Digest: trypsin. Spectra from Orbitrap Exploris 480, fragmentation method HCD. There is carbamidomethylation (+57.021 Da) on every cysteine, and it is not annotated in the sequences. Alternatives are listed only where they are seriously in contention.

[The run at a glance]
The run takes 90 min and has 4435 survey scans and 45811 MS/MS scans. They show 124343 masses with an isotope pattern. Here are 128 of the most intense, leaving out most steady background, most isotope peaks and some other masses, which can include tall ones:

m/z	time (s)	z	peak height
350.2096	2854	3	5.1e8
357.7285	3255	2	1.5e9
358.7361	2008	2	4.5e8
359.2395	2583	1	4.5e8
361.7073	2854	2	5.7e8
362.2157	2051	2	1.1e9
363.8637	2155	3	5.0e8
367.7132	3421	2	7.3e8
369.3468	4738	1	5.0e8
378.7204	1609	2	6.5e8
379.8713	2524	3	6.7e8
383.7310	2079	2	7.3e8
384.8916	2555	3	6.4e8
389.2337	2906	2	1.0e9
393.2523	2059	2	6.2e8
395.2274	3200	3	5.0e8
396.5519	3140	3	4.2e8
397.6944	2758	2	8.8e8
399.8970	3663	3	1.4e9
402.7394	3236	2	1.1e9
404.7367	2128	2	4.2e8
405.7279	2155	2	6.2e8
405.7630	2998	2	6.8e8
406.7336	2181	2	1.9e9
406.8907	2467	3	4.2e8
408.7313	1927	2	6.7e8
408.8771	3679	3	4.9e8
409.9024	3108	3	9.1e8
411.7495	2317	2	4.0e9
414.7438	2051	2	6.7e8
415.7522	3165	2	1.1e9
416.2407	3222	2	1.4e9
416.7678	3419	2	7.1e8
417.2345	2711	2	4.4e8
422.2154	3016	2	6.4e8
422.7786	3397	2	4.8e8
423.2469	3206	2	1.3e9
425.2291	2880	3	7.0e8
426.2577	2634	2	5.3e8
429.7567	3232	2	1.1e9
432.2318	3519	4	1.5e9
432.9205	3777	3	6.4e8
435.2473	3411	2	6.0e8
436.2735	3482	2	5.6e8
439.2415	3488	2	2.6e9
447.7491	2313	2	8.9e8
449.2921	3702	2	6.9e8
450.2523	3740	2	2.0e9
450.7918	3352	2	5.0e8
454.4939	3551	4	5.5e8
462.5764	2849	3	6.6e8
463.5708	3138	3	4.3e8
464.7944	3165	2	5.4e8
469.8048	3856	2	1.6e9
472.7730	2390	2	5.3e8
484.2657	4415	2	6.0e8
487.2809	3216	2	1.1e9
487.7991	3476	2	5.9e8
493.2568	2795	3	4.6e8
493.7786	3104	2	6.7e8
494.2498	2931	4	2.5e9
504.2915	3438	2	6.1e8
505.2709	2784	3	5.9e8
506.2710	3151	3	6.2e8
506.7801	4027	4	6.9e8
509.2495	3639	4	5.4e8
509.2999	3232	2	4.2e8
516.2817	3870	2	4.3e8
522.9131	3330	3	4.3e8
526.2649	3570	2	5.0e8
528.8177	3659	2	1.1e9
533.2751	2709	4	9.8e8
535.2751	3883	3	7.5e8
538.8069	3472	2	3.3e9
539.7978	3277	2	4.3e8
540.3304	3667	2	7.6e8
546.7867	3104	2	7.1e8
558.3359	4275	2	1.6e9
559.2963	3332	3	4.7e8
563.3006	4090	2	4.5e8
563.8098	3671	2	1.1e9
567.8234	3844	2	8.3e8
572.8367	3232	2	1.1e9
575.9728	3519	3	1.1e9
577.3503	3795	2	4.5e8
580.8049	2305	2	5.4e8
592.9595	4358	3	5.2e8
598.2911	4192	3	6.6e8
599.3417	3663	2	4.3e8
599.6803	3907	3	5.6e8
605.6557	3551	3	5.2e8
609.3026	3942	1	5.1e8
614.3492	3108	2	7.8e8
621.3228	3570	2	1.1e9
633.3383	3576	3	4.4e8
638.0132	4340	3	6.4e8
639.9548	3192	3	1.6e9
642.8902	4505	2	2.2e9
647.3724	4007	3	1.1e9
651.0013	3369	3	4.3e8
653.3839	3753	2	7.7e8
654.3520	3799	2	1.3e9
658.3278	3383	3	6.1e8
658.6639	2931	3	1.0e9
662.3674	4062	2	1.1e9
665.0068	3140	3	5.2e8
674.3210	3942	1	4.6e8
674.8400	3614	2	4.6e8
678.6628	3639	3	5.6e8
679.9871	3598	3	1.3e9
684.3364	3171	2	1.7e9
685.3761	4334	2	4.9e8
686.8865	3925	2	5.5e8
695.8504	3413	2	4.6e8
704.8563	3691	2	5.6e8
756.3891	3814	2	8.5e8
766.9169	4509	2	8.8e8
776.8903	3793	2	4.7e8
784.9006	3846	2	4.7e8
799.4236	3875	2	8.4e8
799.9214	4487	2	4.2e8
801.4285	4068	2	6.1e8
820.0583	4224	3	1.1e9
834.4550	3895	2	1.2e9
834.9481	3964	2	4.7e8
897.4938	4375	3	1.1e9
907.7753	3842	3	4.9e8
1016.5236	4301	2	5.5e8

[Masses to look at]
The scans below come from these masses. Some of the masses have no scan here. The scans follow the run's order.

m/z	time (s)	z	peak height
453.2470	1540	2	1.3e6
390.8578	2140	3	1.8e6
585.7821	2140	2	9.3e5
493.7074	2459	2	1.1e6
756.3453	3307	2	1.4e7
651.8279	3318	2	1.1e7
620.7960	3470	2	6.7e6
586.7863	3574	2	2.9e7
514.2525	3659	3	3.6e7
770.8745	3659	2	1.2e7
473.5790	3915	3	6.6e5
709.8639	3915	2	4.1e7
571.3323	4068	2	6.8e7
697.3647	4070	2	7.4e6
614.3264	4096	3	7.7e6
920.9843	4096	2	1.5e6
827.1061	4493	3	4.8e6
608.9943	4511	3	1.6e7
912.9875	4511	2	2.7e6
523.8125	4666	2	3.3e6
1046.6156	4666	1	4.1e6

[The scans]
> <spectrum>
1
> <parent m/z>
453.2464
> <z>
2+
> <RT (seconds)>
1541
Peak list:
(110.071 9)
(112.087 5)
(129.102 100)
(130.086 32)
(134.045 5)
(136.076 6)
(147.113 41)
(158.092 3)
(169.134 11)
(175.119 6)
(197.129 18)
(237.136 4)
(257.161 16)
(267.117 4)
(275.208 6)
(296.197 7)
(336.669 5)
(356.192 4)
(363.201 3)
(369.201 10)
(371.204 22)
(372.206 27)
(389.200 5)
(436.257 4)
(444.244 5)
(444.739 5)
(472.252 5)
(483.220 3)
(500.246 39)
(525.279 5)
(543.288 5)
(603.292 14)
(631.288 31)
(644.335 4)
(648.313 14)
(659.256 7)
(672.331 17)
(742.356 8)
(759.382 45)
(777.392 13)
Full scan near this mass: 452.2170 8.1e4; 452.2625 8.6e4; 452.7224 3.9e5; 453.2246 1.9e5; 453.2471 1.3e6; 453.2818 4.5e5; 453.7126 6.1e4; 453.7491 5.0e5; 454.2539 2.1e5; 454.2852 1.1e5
Labelled peaks: 112.087 = Imm-R-NH3, 129.102 = y1-H2O, 130.086 = y1-NH3, 147.113 = y1, 275.208 = y2, 371.204 = b3, 444.244 = prec-H2O++, 444.739 = prec-NH3++, 472.252 = a4, 483.220 = b4-NH3, 500.246 = b4, 603.292 = a5, 631.288 = b5, 742.356 = b6-NH3, 759.382 = b6
First choice: RVDEMKK (0.95)

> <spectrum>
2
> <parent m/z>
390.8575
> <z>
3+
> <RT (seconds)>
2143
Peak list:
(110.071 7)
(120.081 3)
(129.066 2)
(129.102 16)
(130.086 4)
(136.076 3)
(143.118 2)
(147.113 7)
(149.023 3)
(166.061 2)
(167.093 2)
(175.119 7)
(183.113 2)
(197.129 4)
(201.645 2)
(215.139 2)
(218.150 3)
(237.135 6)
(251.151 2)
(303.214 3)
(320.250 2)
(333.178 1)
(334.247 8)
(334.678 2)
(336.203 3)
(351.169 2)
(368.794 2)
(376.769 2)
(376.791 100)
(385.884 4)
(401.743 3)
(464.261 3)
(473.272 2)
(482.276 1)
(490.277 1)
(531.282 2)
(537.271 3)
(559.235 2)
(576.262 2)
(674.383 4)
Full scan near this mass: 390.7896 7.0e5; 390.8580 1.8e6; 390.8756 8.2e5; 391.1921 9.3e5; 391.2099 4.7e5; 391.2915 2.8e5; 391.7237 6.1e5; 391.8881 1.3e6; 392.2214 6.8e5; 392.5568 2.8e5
Labelled peaks: 110.071 = Imm-H, 129.102 = y1-H2O, 130.086 = y1-NH3, 147.113 = y1, 167.093 = y3++, 218.150 = y2, 237.135 = b2, 333.178 = y3, 336.203 = b3, 464.261 = b4, 559.235 = y5-NH3, 576.262 = y5
First choice: VHVQMDQDAK (0.95)

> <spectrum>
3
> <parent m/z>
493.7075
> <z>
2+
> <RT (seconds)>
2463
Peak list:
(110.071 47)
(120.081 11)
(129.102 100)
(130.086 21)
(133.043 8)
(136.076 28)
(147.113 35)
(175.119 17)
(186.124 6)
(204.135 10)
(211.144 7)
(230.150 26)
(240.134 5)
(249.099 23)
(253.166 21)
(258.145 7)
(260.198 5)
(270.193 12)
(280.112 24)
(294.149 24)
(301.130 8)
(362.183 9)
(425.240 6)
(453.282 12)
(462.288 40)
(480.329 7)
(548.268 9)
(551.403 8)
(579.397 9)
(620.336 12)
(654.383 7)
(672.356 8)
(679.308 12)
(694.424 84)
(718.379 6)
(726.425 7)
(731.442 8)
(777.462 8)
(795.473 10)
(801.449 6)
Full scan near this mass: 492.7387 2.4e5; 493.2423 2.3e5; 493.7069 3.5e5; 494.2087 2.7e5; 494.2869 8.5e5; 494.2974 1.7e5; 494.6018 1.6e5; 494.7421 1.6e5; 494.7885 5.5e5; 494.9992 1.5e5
Labelled peaks: 120.081 = Imm-F, 129.102 = y1-H2O, 130.086 = y1-NH3, 133.043 = a1, 147.113 = y1, 186.124 = y2-H2O, 204.135 = y2, 280.112 = a2, 548.268 = y6, 679.308 = y7
First choice: CFMGSAEGK (0.99)

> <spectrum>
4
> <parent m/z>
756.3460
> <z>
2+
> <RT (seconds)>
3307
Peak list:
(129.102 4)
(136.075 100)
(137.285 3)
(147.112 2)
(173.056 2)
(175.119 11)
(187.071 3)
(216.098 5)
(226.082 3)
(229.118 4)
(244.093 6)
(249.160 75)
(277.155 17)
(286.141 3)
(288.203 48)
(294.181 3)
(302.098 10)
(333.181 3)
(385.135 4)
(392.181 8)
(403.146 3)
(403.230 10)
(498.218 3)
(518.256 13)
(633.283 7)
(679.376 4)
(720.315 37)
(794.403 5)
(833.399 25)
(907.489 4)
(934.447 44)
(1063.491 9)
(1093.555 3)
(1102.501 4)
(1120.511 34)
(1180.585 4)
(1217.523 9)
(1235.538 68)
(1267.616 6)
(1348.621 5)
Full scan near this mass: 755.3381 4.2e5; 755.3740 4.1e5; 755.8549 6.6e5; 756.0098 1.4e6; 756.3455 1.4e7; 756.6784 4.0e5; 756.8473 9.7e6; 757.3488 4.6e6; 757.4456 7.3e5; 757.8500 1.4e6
Labelled peaks: 136.075 = Imm-Y, 173.056 = internal DG, 175.119 = y1, 187.071 = internal GE, 229.118 = internal LD, 249.160 = a2, 277.155 = b2, 286.141 = internal LDG, 288.203 = y2, 302.098 = internal DGE, 392.181 = b3, 403.146 = internal DGET, 403.230 = y3, 518.256 = y4, 633.283 = y5, 720.315 = y6, 833.399 = y7, 934.447 = y8, 1063.491 = y9, 1102.501 = y10-H2O, 1120.511 = y10, 1217.523 = y11-H2O, 1235.538 = y11, 1348.621 = y12
First choice: YLDGETLSDDDLR (0.99)

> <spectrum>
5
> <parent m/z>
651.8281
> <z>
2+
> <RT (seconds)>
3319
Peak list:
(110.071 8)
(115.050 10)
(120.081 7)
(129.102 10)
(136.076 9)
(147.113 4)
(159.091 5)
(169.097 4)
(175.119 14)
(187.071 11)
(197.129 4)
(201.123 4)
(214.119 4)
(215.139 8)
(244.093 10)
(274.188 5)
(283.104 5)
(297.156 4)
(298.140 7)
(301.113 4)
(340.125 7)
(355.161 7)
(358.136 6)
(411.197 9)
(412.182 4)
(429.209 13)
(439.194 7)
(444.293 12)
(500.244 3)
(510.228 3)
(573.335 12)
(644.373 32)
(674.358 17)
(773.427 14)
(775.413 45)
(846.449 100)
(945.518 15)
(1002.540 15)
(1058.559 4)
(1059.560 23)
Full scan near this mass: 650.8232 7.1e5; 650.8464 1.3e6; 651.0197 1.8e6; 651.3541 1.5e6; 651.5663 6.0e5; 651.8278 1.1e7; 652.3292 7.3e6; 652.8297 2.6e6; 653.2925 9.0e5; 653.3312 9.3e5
Labelled peaks: 115.050 = b2, 175.119 = y1, 187.071 = internal GE, 214.119 = internal GGV, 244.093 = b3, 274.188 = y2, 283.104 = b4-H2O, 301.113 = b4, 340.125 = b5-H2O, 358.136 = b5, 439.194 = b6-H2O, 444.293 = y4, 510.228 = b7-H2O, 573.335 = y5, 644.373 = y6, 775.413 = y7, 846.449 = y8, 945.518 = y9, 1002.540 = y10, 1059.560 = y11
First choice: GGEGGVAMAEAVVR (0.99)

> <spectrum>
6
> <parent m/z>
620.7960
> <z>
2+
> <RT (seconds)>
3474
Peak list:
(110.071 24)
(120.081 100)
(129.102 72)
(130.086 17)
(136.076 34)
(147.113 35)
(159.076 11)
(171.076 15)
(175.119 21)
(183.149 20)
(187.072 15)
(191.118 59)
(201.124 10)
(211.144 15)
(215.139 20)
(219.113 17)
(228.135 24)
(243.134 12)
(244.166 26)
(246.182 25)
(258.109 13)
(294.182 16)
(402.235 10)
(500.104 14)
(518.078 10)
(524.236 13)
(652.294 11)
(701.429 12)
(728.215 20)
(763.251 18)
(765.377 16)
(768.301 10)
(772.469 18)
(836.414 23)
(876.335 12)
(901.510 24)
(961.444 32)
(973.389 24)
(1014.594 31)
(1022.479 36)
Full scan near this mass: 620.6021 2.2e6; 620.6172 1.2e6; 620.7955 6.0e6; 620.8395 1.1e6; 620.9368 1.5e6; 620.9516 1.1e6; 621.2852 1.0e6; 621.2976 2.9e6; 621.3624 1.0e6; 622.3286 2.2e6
Labelled peaks: 120.081 = Imm-F, 129.102 = y1-H2O, 130.086 = y1-NH3, 147.113 = y1, 191.118 = a2, 219.113 = b2, 258.109 = internal GEA, 294.182 = y2, 524.236 = y4, 652.294 = y5, 765.377 = y6, 836.414 = y7, 1022.479 = y9
First choice: AFGEALQDDFK (0.99)

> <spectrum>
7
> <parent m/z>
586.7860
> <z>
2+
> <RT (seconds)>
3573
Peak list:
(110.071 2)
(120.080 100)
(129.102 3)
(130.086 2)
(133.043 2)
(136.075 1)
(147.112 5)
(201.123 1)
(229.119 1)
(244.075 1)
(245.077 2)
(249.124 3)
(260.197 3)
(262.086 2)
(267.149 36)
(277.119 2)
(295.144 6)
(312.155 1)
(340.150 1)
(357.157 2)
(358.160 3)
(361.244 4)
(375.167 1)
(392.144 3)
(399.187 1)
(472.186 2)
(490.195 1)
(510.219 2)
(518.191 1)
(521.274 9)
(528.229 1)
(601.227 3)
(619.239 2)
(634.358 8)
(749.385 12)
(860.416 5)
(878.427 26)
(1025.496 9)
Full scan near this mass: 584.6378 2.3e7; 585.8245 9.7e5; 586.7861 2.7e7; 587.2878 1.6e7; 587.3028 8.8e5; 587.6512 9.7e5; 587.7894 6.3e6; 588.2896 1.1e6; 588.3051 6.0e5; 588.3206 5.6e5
Labelled peaks: 120.080 = Imm-F, 129.102 = y1-H2O, 130.086 = y1-NH3, 133.043 = Imm-C(cam), 147.112 = y1, 201.123 = internal DI-CO, 229.119 = internal DI, 244.075 = internal CT-H2O, 245.077 = internal ED, 249.124 = internal FE-CO, 260.197 = y2, 262.086 = internal CT, 267.149 = a2, 277.119 = internal FE, 295.144 = b2, 340.150 = internal EDI-H2O, 357.157 = internal ICT-H2O, 358.160 = internal EDI, 361.244 = y3, 375.167 = internal ICT, 392.144 = internal FED, 490.195 = internal DICT, 518.191 = internal EDIC, 521.274 = y4, 634.358 = y5, 749.385 = y6, 860.416 = y7-H2O, 878.427 = y7, 1025.496 = y8
First choice: FFEDICTIK (0.99)

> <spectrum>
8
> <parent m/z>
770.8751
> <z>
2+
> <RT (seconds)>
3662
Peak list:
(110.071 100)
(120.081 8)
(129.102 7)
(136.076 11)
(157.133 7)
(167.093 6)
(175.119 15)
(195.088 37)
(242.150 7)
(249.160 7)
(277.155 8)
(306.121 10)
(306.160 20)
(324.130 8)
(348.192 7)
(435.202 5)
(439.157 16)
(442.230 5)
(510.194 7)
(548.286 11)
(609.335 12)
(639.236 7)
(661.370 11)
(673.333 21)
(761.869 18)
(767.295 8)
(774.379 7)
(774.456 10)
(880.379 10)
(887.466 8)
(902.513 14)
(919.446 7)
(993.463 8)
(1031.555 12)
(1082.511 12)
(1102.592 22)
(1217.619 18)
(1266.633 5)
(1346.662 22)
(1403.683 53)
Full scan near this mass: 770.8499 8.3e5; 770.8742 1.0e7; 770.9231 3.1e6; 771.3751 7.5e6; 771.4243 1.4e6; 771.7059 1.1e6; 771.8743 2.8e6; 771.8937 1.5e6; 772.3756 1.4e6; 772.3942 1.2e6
Labelled peaks: 110.071 = Imm-H, 167.093 = a2, 175.119 = y1, 195.088 = b2, 242.150 = internal QL, 306.121 = b3-H2O, 306.160 = y2, 324.130 = b3, 435.202 = y3, 439.157 = b4, 442.230 = internal AEQL, 510.194 = b5, 548.286 = y4, 639.236 = b6, 661.370 = y5, 761.869 = prec-H2O++, 767.295 = b7, 774.456 = y6, 880.379 = b8, 902.513 = y7, 993.463 = b9, 1031.555 = y8, 1102.592 = y9, 1217.619 = y10, 1346.662 = y11, 1403.683 = y12
First choice: HGEDAEQLILEMR (0.99)

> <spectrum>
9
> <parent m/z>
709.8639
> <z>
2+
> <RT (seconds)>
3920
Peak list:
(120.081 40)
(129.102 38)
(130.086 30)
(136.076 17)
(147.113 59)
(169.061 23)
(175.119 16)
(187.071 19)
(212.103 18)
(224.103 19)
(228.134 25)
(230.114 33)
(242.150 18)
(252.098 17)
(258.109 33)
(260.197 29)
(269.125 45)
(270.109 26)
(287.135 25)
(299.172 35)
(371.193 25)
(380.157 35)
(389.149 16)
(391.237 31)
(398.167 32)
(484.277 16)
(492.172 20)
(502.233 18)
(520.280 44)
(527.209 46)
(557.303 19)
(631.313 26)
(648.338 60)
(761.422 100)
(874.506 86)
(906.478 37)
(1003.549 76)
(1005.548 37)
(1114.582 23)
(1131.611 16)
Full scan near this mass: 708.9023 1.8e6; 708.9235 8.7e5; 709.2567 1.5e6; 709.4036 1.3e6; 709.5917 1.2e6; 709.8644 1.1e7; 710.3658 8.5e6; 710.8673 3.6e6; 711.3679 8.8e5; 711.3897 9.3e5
Labelled peaks: 129.102 = y1-H2O, 130.086 = y1-NH3, 147.113 = y1, 169.061 = b2-H2O, 187.071 = b2, 212.103 = internal TQ-H2O, 230.114 = internal TQ, 242.150 = internal LQ, 258.109 = internal QE, 260.197 = y2, 269.125 = internal GTQ-H2O, 270.109 = b3-H2O, 287.135 = internal GTQ, 371.193 = internal QEL, 389.149 = internal QEM, 391.237 = y3, 398.167 = b4-H2O, 484.277 = internal QELL, 502.233 = internal LQEM, 520.280 = y4, 527.209 = b5-H2O, 557.303 = y9-H2O++, 631.313 = y5-NH3, 648.338 = y5, 761.422 = y6, 874.506 = y7, 1003.549 = y8, 1114.582 = y9-NH3, 1131.611 = y9
First choice: EGTQELLQEMIK (0.99)

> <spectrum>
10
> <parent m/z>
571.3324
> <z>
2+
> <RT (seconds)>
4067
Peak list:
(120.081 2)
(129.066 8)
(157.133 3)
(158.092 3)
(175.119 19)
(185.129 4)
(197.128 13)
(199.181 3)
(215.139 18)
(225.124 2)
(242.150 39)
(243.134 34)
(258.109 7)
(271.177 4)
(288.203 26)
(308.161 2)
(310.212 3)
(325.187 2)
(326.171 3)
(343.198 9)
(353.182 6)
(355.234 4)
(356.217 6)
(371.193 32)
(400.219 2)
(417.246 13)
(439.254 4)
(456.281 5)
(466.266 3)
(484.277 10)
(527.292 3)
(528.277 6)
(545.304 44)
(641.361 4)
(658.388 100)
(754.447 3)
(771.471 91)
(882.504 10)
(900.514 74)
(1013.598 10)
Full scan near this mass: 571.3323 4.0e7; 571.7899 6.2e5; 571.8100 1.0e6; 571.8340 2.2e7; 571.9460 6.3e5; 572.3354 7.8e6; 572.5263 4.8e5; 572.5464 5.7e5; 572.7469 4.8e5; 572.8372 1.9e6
Labelled peaks: 129.066 = b2, 157.133 = internal AL-CO, 158.092 = y1-NH3, 175.119 = y1, 185.129 = internal AL, 215.139 = internal LE-CO, 225.124 = internal LE-H2O, 242.150 = b3, 243.134 = internal LE, 258.109 = internal QE, 271.177 = y2-NH3, 288.203 = y2, 343.198 = a4, 353.182 = b4-H2O, 355.234 = internal ILQ, 356.217 = internal LEI, 371.193 = b4, 400.219 = y3-NH3, 417.246 = y3, 456.281 = a5, 466.266 = b5-H2O, 484.277 = b5, 527.292 = y4-H2O, 528.277 = y4-NH3, 545.304 = y4, 641.361 = y5-NH3, 658.388 = y5, 754.447 = y6-NH3, 771.471 = y6, 882.504 = y7-H2O, 900.514 = y7, 1013.598 = y8
First choice: GALEILQEIR (0.99)

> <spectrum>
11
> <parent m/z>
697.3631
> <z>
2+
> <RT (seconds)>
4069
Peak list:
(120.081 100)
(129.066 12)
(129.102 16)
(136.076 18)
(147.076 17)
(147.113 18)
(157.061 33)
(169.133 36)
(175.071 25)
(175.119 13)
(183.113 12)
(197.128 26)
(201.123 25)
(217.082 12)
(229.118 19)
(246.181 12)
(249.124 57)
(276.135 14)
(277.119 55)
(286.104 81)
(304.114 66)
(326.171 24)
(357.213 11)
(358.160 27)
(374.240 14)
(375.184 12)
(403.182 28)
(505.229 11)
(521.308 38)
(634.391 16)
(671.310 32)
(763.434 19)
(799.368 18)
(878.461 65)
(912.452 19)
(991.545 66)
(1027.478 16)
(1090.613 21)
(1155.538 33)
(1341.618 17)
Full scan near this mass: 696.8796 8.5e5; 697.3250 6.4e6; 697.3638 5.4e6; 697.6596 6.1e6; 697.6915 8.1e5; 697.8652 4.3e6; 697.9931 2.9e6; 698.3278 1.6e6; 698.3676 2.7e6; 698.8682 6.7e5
Labelled peaks: 120.081 = Imm-F, 129.102 = y1-H2O, 147.076 = a2, 147.113 = y1, 157.061 = b2-H2O, 175.071 = b2, 201.123 = internal EV-CO, 217.082 = internal SE, 229.118 = internal EV, 246.181 = y2, 276.135 = internal FQ, 286.104 = b3-H2O, 304.114 = b3, 357.213 = y3-NH3, 358.160 = internal IDE, 374.240 = y3, 375.184 = a4, 403.182 = b4, 505.229 = internal DEIF, 521.308 = y4, 634.391 = y5, 763.434 = y6, 878.461 = y7, 991.545 = y8, 1090.613 = y9
First choice: SSEVIDEIFQVK (0.99)

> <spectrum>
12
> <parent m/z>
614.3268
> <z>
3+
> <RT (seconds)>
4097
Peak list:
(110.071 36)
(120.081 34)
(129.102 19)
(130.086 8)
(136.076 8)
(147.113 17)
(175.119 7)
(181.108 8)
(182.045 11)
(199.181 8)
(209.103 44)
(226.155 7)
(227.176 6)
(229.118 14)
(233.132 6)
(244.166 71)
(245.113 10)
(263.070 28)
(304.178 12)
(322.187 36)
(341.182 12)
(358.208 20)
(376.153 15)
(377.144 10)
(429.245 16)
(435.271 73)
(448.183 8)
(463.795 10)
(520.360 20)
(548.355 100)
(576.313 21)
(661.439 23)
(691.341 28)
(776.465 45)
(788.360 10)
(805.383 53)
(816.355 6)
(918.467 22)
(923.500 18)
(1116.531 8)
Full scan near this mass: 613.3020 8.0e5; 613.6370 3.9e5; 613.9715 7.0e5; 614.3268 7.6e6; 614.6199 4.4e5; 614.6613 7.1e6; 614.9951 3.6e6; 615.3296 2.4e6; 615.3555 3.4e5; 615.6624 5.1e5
Labelled peaks: 110.071 = Imm-H, 120.081 = Imm-F, 129.102 = y1-H2O, 130.086 = y1-NH3, 147.113 = y1, 181.108 = a2, 199.181 = internal IL-CO, 209.103 = b2, 226.155 = y2-H2O, 227.176 = internal IL, 229.118 = internal ID, 244.166 = y2, 263.070 = internal DM(ox), 304.178 = b3-H2O, 322.187 = b3, 341.182 = y3-NH3, 358.208 = y3, 376.153 = internal IDM(ox), 377.144 = internal NDF, 429.245 = y4, 435.271 = b4, 448.183 = internal NDFA, 520.360 = a5, 548.355 = b5, 576.313 = y5, 661.439 = b6, 691.341 = y6, 776.465 = b7, 788.360 = y7-NH3, 805.383 = y7, 918.467 = y8, 923.500 = b8, 1116.531 = y10-CH4SO
First choice: HAILIIDM(ox)LNDFANPK (0.99)

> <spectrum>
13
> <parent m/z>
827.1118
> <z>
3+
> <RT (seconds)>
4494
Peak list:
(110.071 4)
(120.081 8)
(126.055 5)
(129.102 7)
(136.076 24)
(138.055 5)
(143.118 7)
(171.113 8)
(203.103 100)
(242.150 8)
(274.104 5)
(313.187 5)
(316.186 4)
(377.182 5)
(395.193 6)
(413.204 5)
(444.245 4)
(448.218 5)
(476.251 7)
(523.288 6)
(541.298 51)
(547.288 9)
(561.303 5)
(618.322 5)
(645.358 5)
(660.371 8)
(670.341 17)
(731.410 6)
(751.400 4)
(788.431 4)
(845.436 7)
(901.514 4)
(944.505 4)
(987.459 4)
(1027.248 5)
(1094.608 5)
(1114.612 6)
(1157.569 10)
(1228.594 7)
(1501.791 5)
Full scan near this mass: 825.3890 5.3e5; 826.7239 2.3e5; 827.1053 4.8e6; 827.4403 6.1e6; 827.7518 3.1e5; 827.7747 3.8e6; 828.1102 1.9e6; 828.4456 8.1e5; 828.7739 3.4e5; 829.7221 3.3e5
Labelled peaks: 110.071 = Imm-H, 129.102 = y1-H2O, 645.358 = y7, 845.436 = y9, 944.505 = y10, 1114.612 = y12
First choice: MGSNVIGTEHLLLGLVAEGEGIAAK (0.60)

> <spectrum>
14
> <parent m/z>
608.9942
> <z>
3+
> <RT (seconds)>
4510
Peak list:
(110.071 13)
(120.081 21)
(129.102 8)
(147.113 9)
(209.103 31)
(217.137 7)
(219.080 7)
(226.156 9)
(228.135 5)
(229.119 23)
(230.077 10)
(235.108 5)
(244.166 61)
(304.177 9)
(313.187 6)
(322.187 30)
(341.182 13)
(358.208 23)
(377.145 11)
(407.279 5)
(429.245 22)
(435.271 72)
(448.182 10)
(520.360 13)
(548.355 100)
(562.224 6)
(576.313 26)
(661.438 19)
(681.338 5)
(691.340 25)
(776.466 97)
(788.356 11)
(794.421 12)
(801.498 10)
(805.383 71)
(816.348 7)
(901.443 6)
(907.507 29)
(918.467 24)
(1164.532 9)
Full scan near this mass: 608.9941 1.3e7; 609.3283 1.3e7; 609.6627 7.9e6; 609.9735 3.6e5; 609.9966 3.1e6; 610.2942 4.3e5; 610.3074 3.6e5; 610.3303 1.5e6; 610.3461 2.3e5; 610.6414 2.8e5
Relative to scan 12, the neutral mass is about 16.00 Da lighter. Shared peaks include scan 12's y1, y2, y3, y4, y5, y6, y7 and y8. Shifted by that mass: scan 12's b8 to 907.507.
Labelled peaks: 110.071 = Imm-H, 120.081 = Imm-F, 129.102 = y1-H2O, 147.113 = y1, 209.103 = b2, 226.156 = y2-H2O, 228.135 = internal LN, 229.119 = internal ID, 230.077 = internal ND, 244.166 = y2, 304.177 = b3-H2O, 322.187 = b3, 341.182 = y3-NH3, 358.208 = y3, 377.145 = internal NDF, 407.279 = a4, 429.245 = y4, 435.271 = b4, 448.182 = internal NDFA, 520.360 = a5, 548.355 = b5, 576.313 = y5, 661.438 = b6, 691.340 = y6, 776.466 = b7, 788.356 = y7-NH3, 805.383 = y7, 901.443 = y8-NH3, 907.507 = b8, 918.467 = y8, 1164.532 = y10
First choice: HAILIIDMLNDFANPK (0.99)

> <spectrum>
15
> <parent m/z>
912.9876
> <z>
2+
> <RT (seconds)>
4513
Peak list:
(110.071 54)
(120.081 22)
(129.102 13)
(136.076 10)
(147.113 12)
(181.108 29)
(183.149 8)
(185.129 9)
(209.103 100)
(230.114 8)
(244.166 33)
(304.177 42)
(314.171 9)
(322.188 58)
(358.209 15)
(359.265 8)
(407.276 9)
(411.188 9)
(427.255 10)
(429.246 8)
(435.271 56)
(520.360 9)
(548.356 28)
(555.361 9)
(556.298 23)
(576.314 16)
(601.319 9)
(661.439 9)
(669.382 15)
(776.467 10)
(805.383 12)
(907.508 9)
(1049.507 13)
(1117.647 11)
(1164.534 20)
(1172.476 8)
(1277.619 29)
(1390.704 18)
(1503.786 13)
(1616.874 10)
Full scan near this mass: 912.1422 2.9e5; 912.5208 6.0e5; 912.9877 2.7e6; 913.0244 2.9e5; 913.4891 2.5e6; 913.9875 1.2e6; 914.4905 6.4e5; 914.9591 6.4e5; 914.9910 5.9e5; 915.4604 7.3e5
Same neutral mass as scan 14, in a different charge state and at about the same time. Recurring here: scan 14's b8, y1, y2, y3, y4, y5, y7 and y10.
Labelled peaks: 110.071 = Imm-H, 120.081 = Imm-F, 129.102 = y1-H2O, 147.113 = y1, 181.108 = a2, 185.129 = internal AI, 209.103 = b2, 244.166 = y2, 304.177 = b3-H2O, 322.188 = b3, 358.209 = y3, 407.276 = a4, 429.246 = y4, 435.271 = b4, 520.360 = a5, 548.356 = b5, 576.314 = y5, 661.439 = b6, 776.467 = b7, 805.383 = y7, 907.508 = b8, 1049.507 = y9, 1164.534 = y10, 1277.619 = y11, 1390.704 = y12, 1503.786 = y13, 1616.874 = y14
First choice: HAILIIDMLNDFANPK (0.99)

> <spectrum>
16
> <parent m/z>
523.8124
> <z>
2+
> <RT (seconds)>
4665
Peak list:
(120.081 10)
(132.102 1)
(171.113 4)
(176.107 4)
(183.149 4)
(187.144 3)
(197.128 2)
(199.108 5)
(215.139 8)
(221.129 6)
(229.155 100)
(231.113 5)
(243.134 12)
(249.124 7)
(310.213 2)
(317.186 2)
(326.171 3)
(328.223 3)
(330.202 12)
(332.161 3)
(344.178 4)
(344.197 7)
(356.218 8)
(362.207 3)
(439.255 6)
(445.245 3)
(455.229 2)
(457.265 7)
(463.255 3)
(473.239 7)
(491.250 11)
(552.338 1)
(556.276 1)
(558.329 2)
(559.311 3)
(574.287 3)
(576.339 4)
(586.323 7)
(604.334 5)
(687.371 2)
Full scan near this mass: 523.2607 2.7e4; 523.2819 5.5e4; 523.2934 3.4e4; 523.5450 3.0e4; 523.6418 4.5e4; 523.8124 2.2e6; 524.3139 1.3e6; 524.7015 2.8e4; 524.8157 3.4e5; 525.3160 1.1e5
Labelled peaks: 120.081 = Imm-F, 132.102 = y1, 171.113 = internal TP-CO, 187.144 = internal TI-CO, 197.128 = internal TI-H2O, 199.108 = internal TP, 215.139 = internal TI, 221.129 = a2, 229.155 = y2, 231.113 = b2-H2O, 243.134 = internal IE, 249.124 = b2, 310.213 = internal LIT-H2O, 328.223 = internal LIT, 330.202 = y3, 344.197 = b3-H2O, 356.218 = internal IEL, 362.207 = b3, 457.265 = internal TIEL, 463.255 = a4, 473.239 = b4-H2O, 491.250 = b4, 576.339 = a5, 586.323 = b5-H2O, 604.334 = b5
First choice: FTIELITPI (0.99)

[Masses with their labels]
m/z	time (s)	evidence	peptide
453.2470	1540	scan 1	RVDEMKK
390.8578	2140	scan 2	VHVQMDQDAK
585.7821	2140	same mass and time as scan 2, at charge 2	VHVQMDQDAK
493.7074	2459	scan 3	CFMGSAEGK
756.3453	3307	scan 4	YLDGETLSDDDLR
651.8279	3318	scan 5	GGEGGVAMAEAVVR
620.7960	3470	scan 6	AFGEALQDDFK
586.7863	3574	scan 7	FFEDICTIK
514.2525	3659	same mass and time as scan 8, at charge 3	HGEDAEQLILEMR
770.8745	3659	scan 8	HGEDAEQLILEMR
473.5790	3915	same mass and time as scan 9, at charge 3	EGTQELLQEMIK
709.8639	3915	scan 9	EGTQELLQEMIK
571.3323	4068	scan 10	GALEILQEIR
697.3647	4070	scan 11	SSEVIDEIFQVK
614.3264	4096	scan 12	HAILIIDM(ox)LNDFANPK
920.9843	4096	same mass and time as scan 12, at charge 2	HAILIIDM(ox)LNDFANPK
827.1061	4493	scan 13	MGSNVIGTEHLLLGLVAEGEGIAAK (uncertain)
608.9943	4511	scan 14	HAILIIDMLNDFANPK
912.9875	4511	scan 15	HAILIIDMLNDFANPK
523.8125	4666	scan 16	FTIELITPI
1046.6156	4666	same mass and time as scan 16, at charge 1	FTIELITPI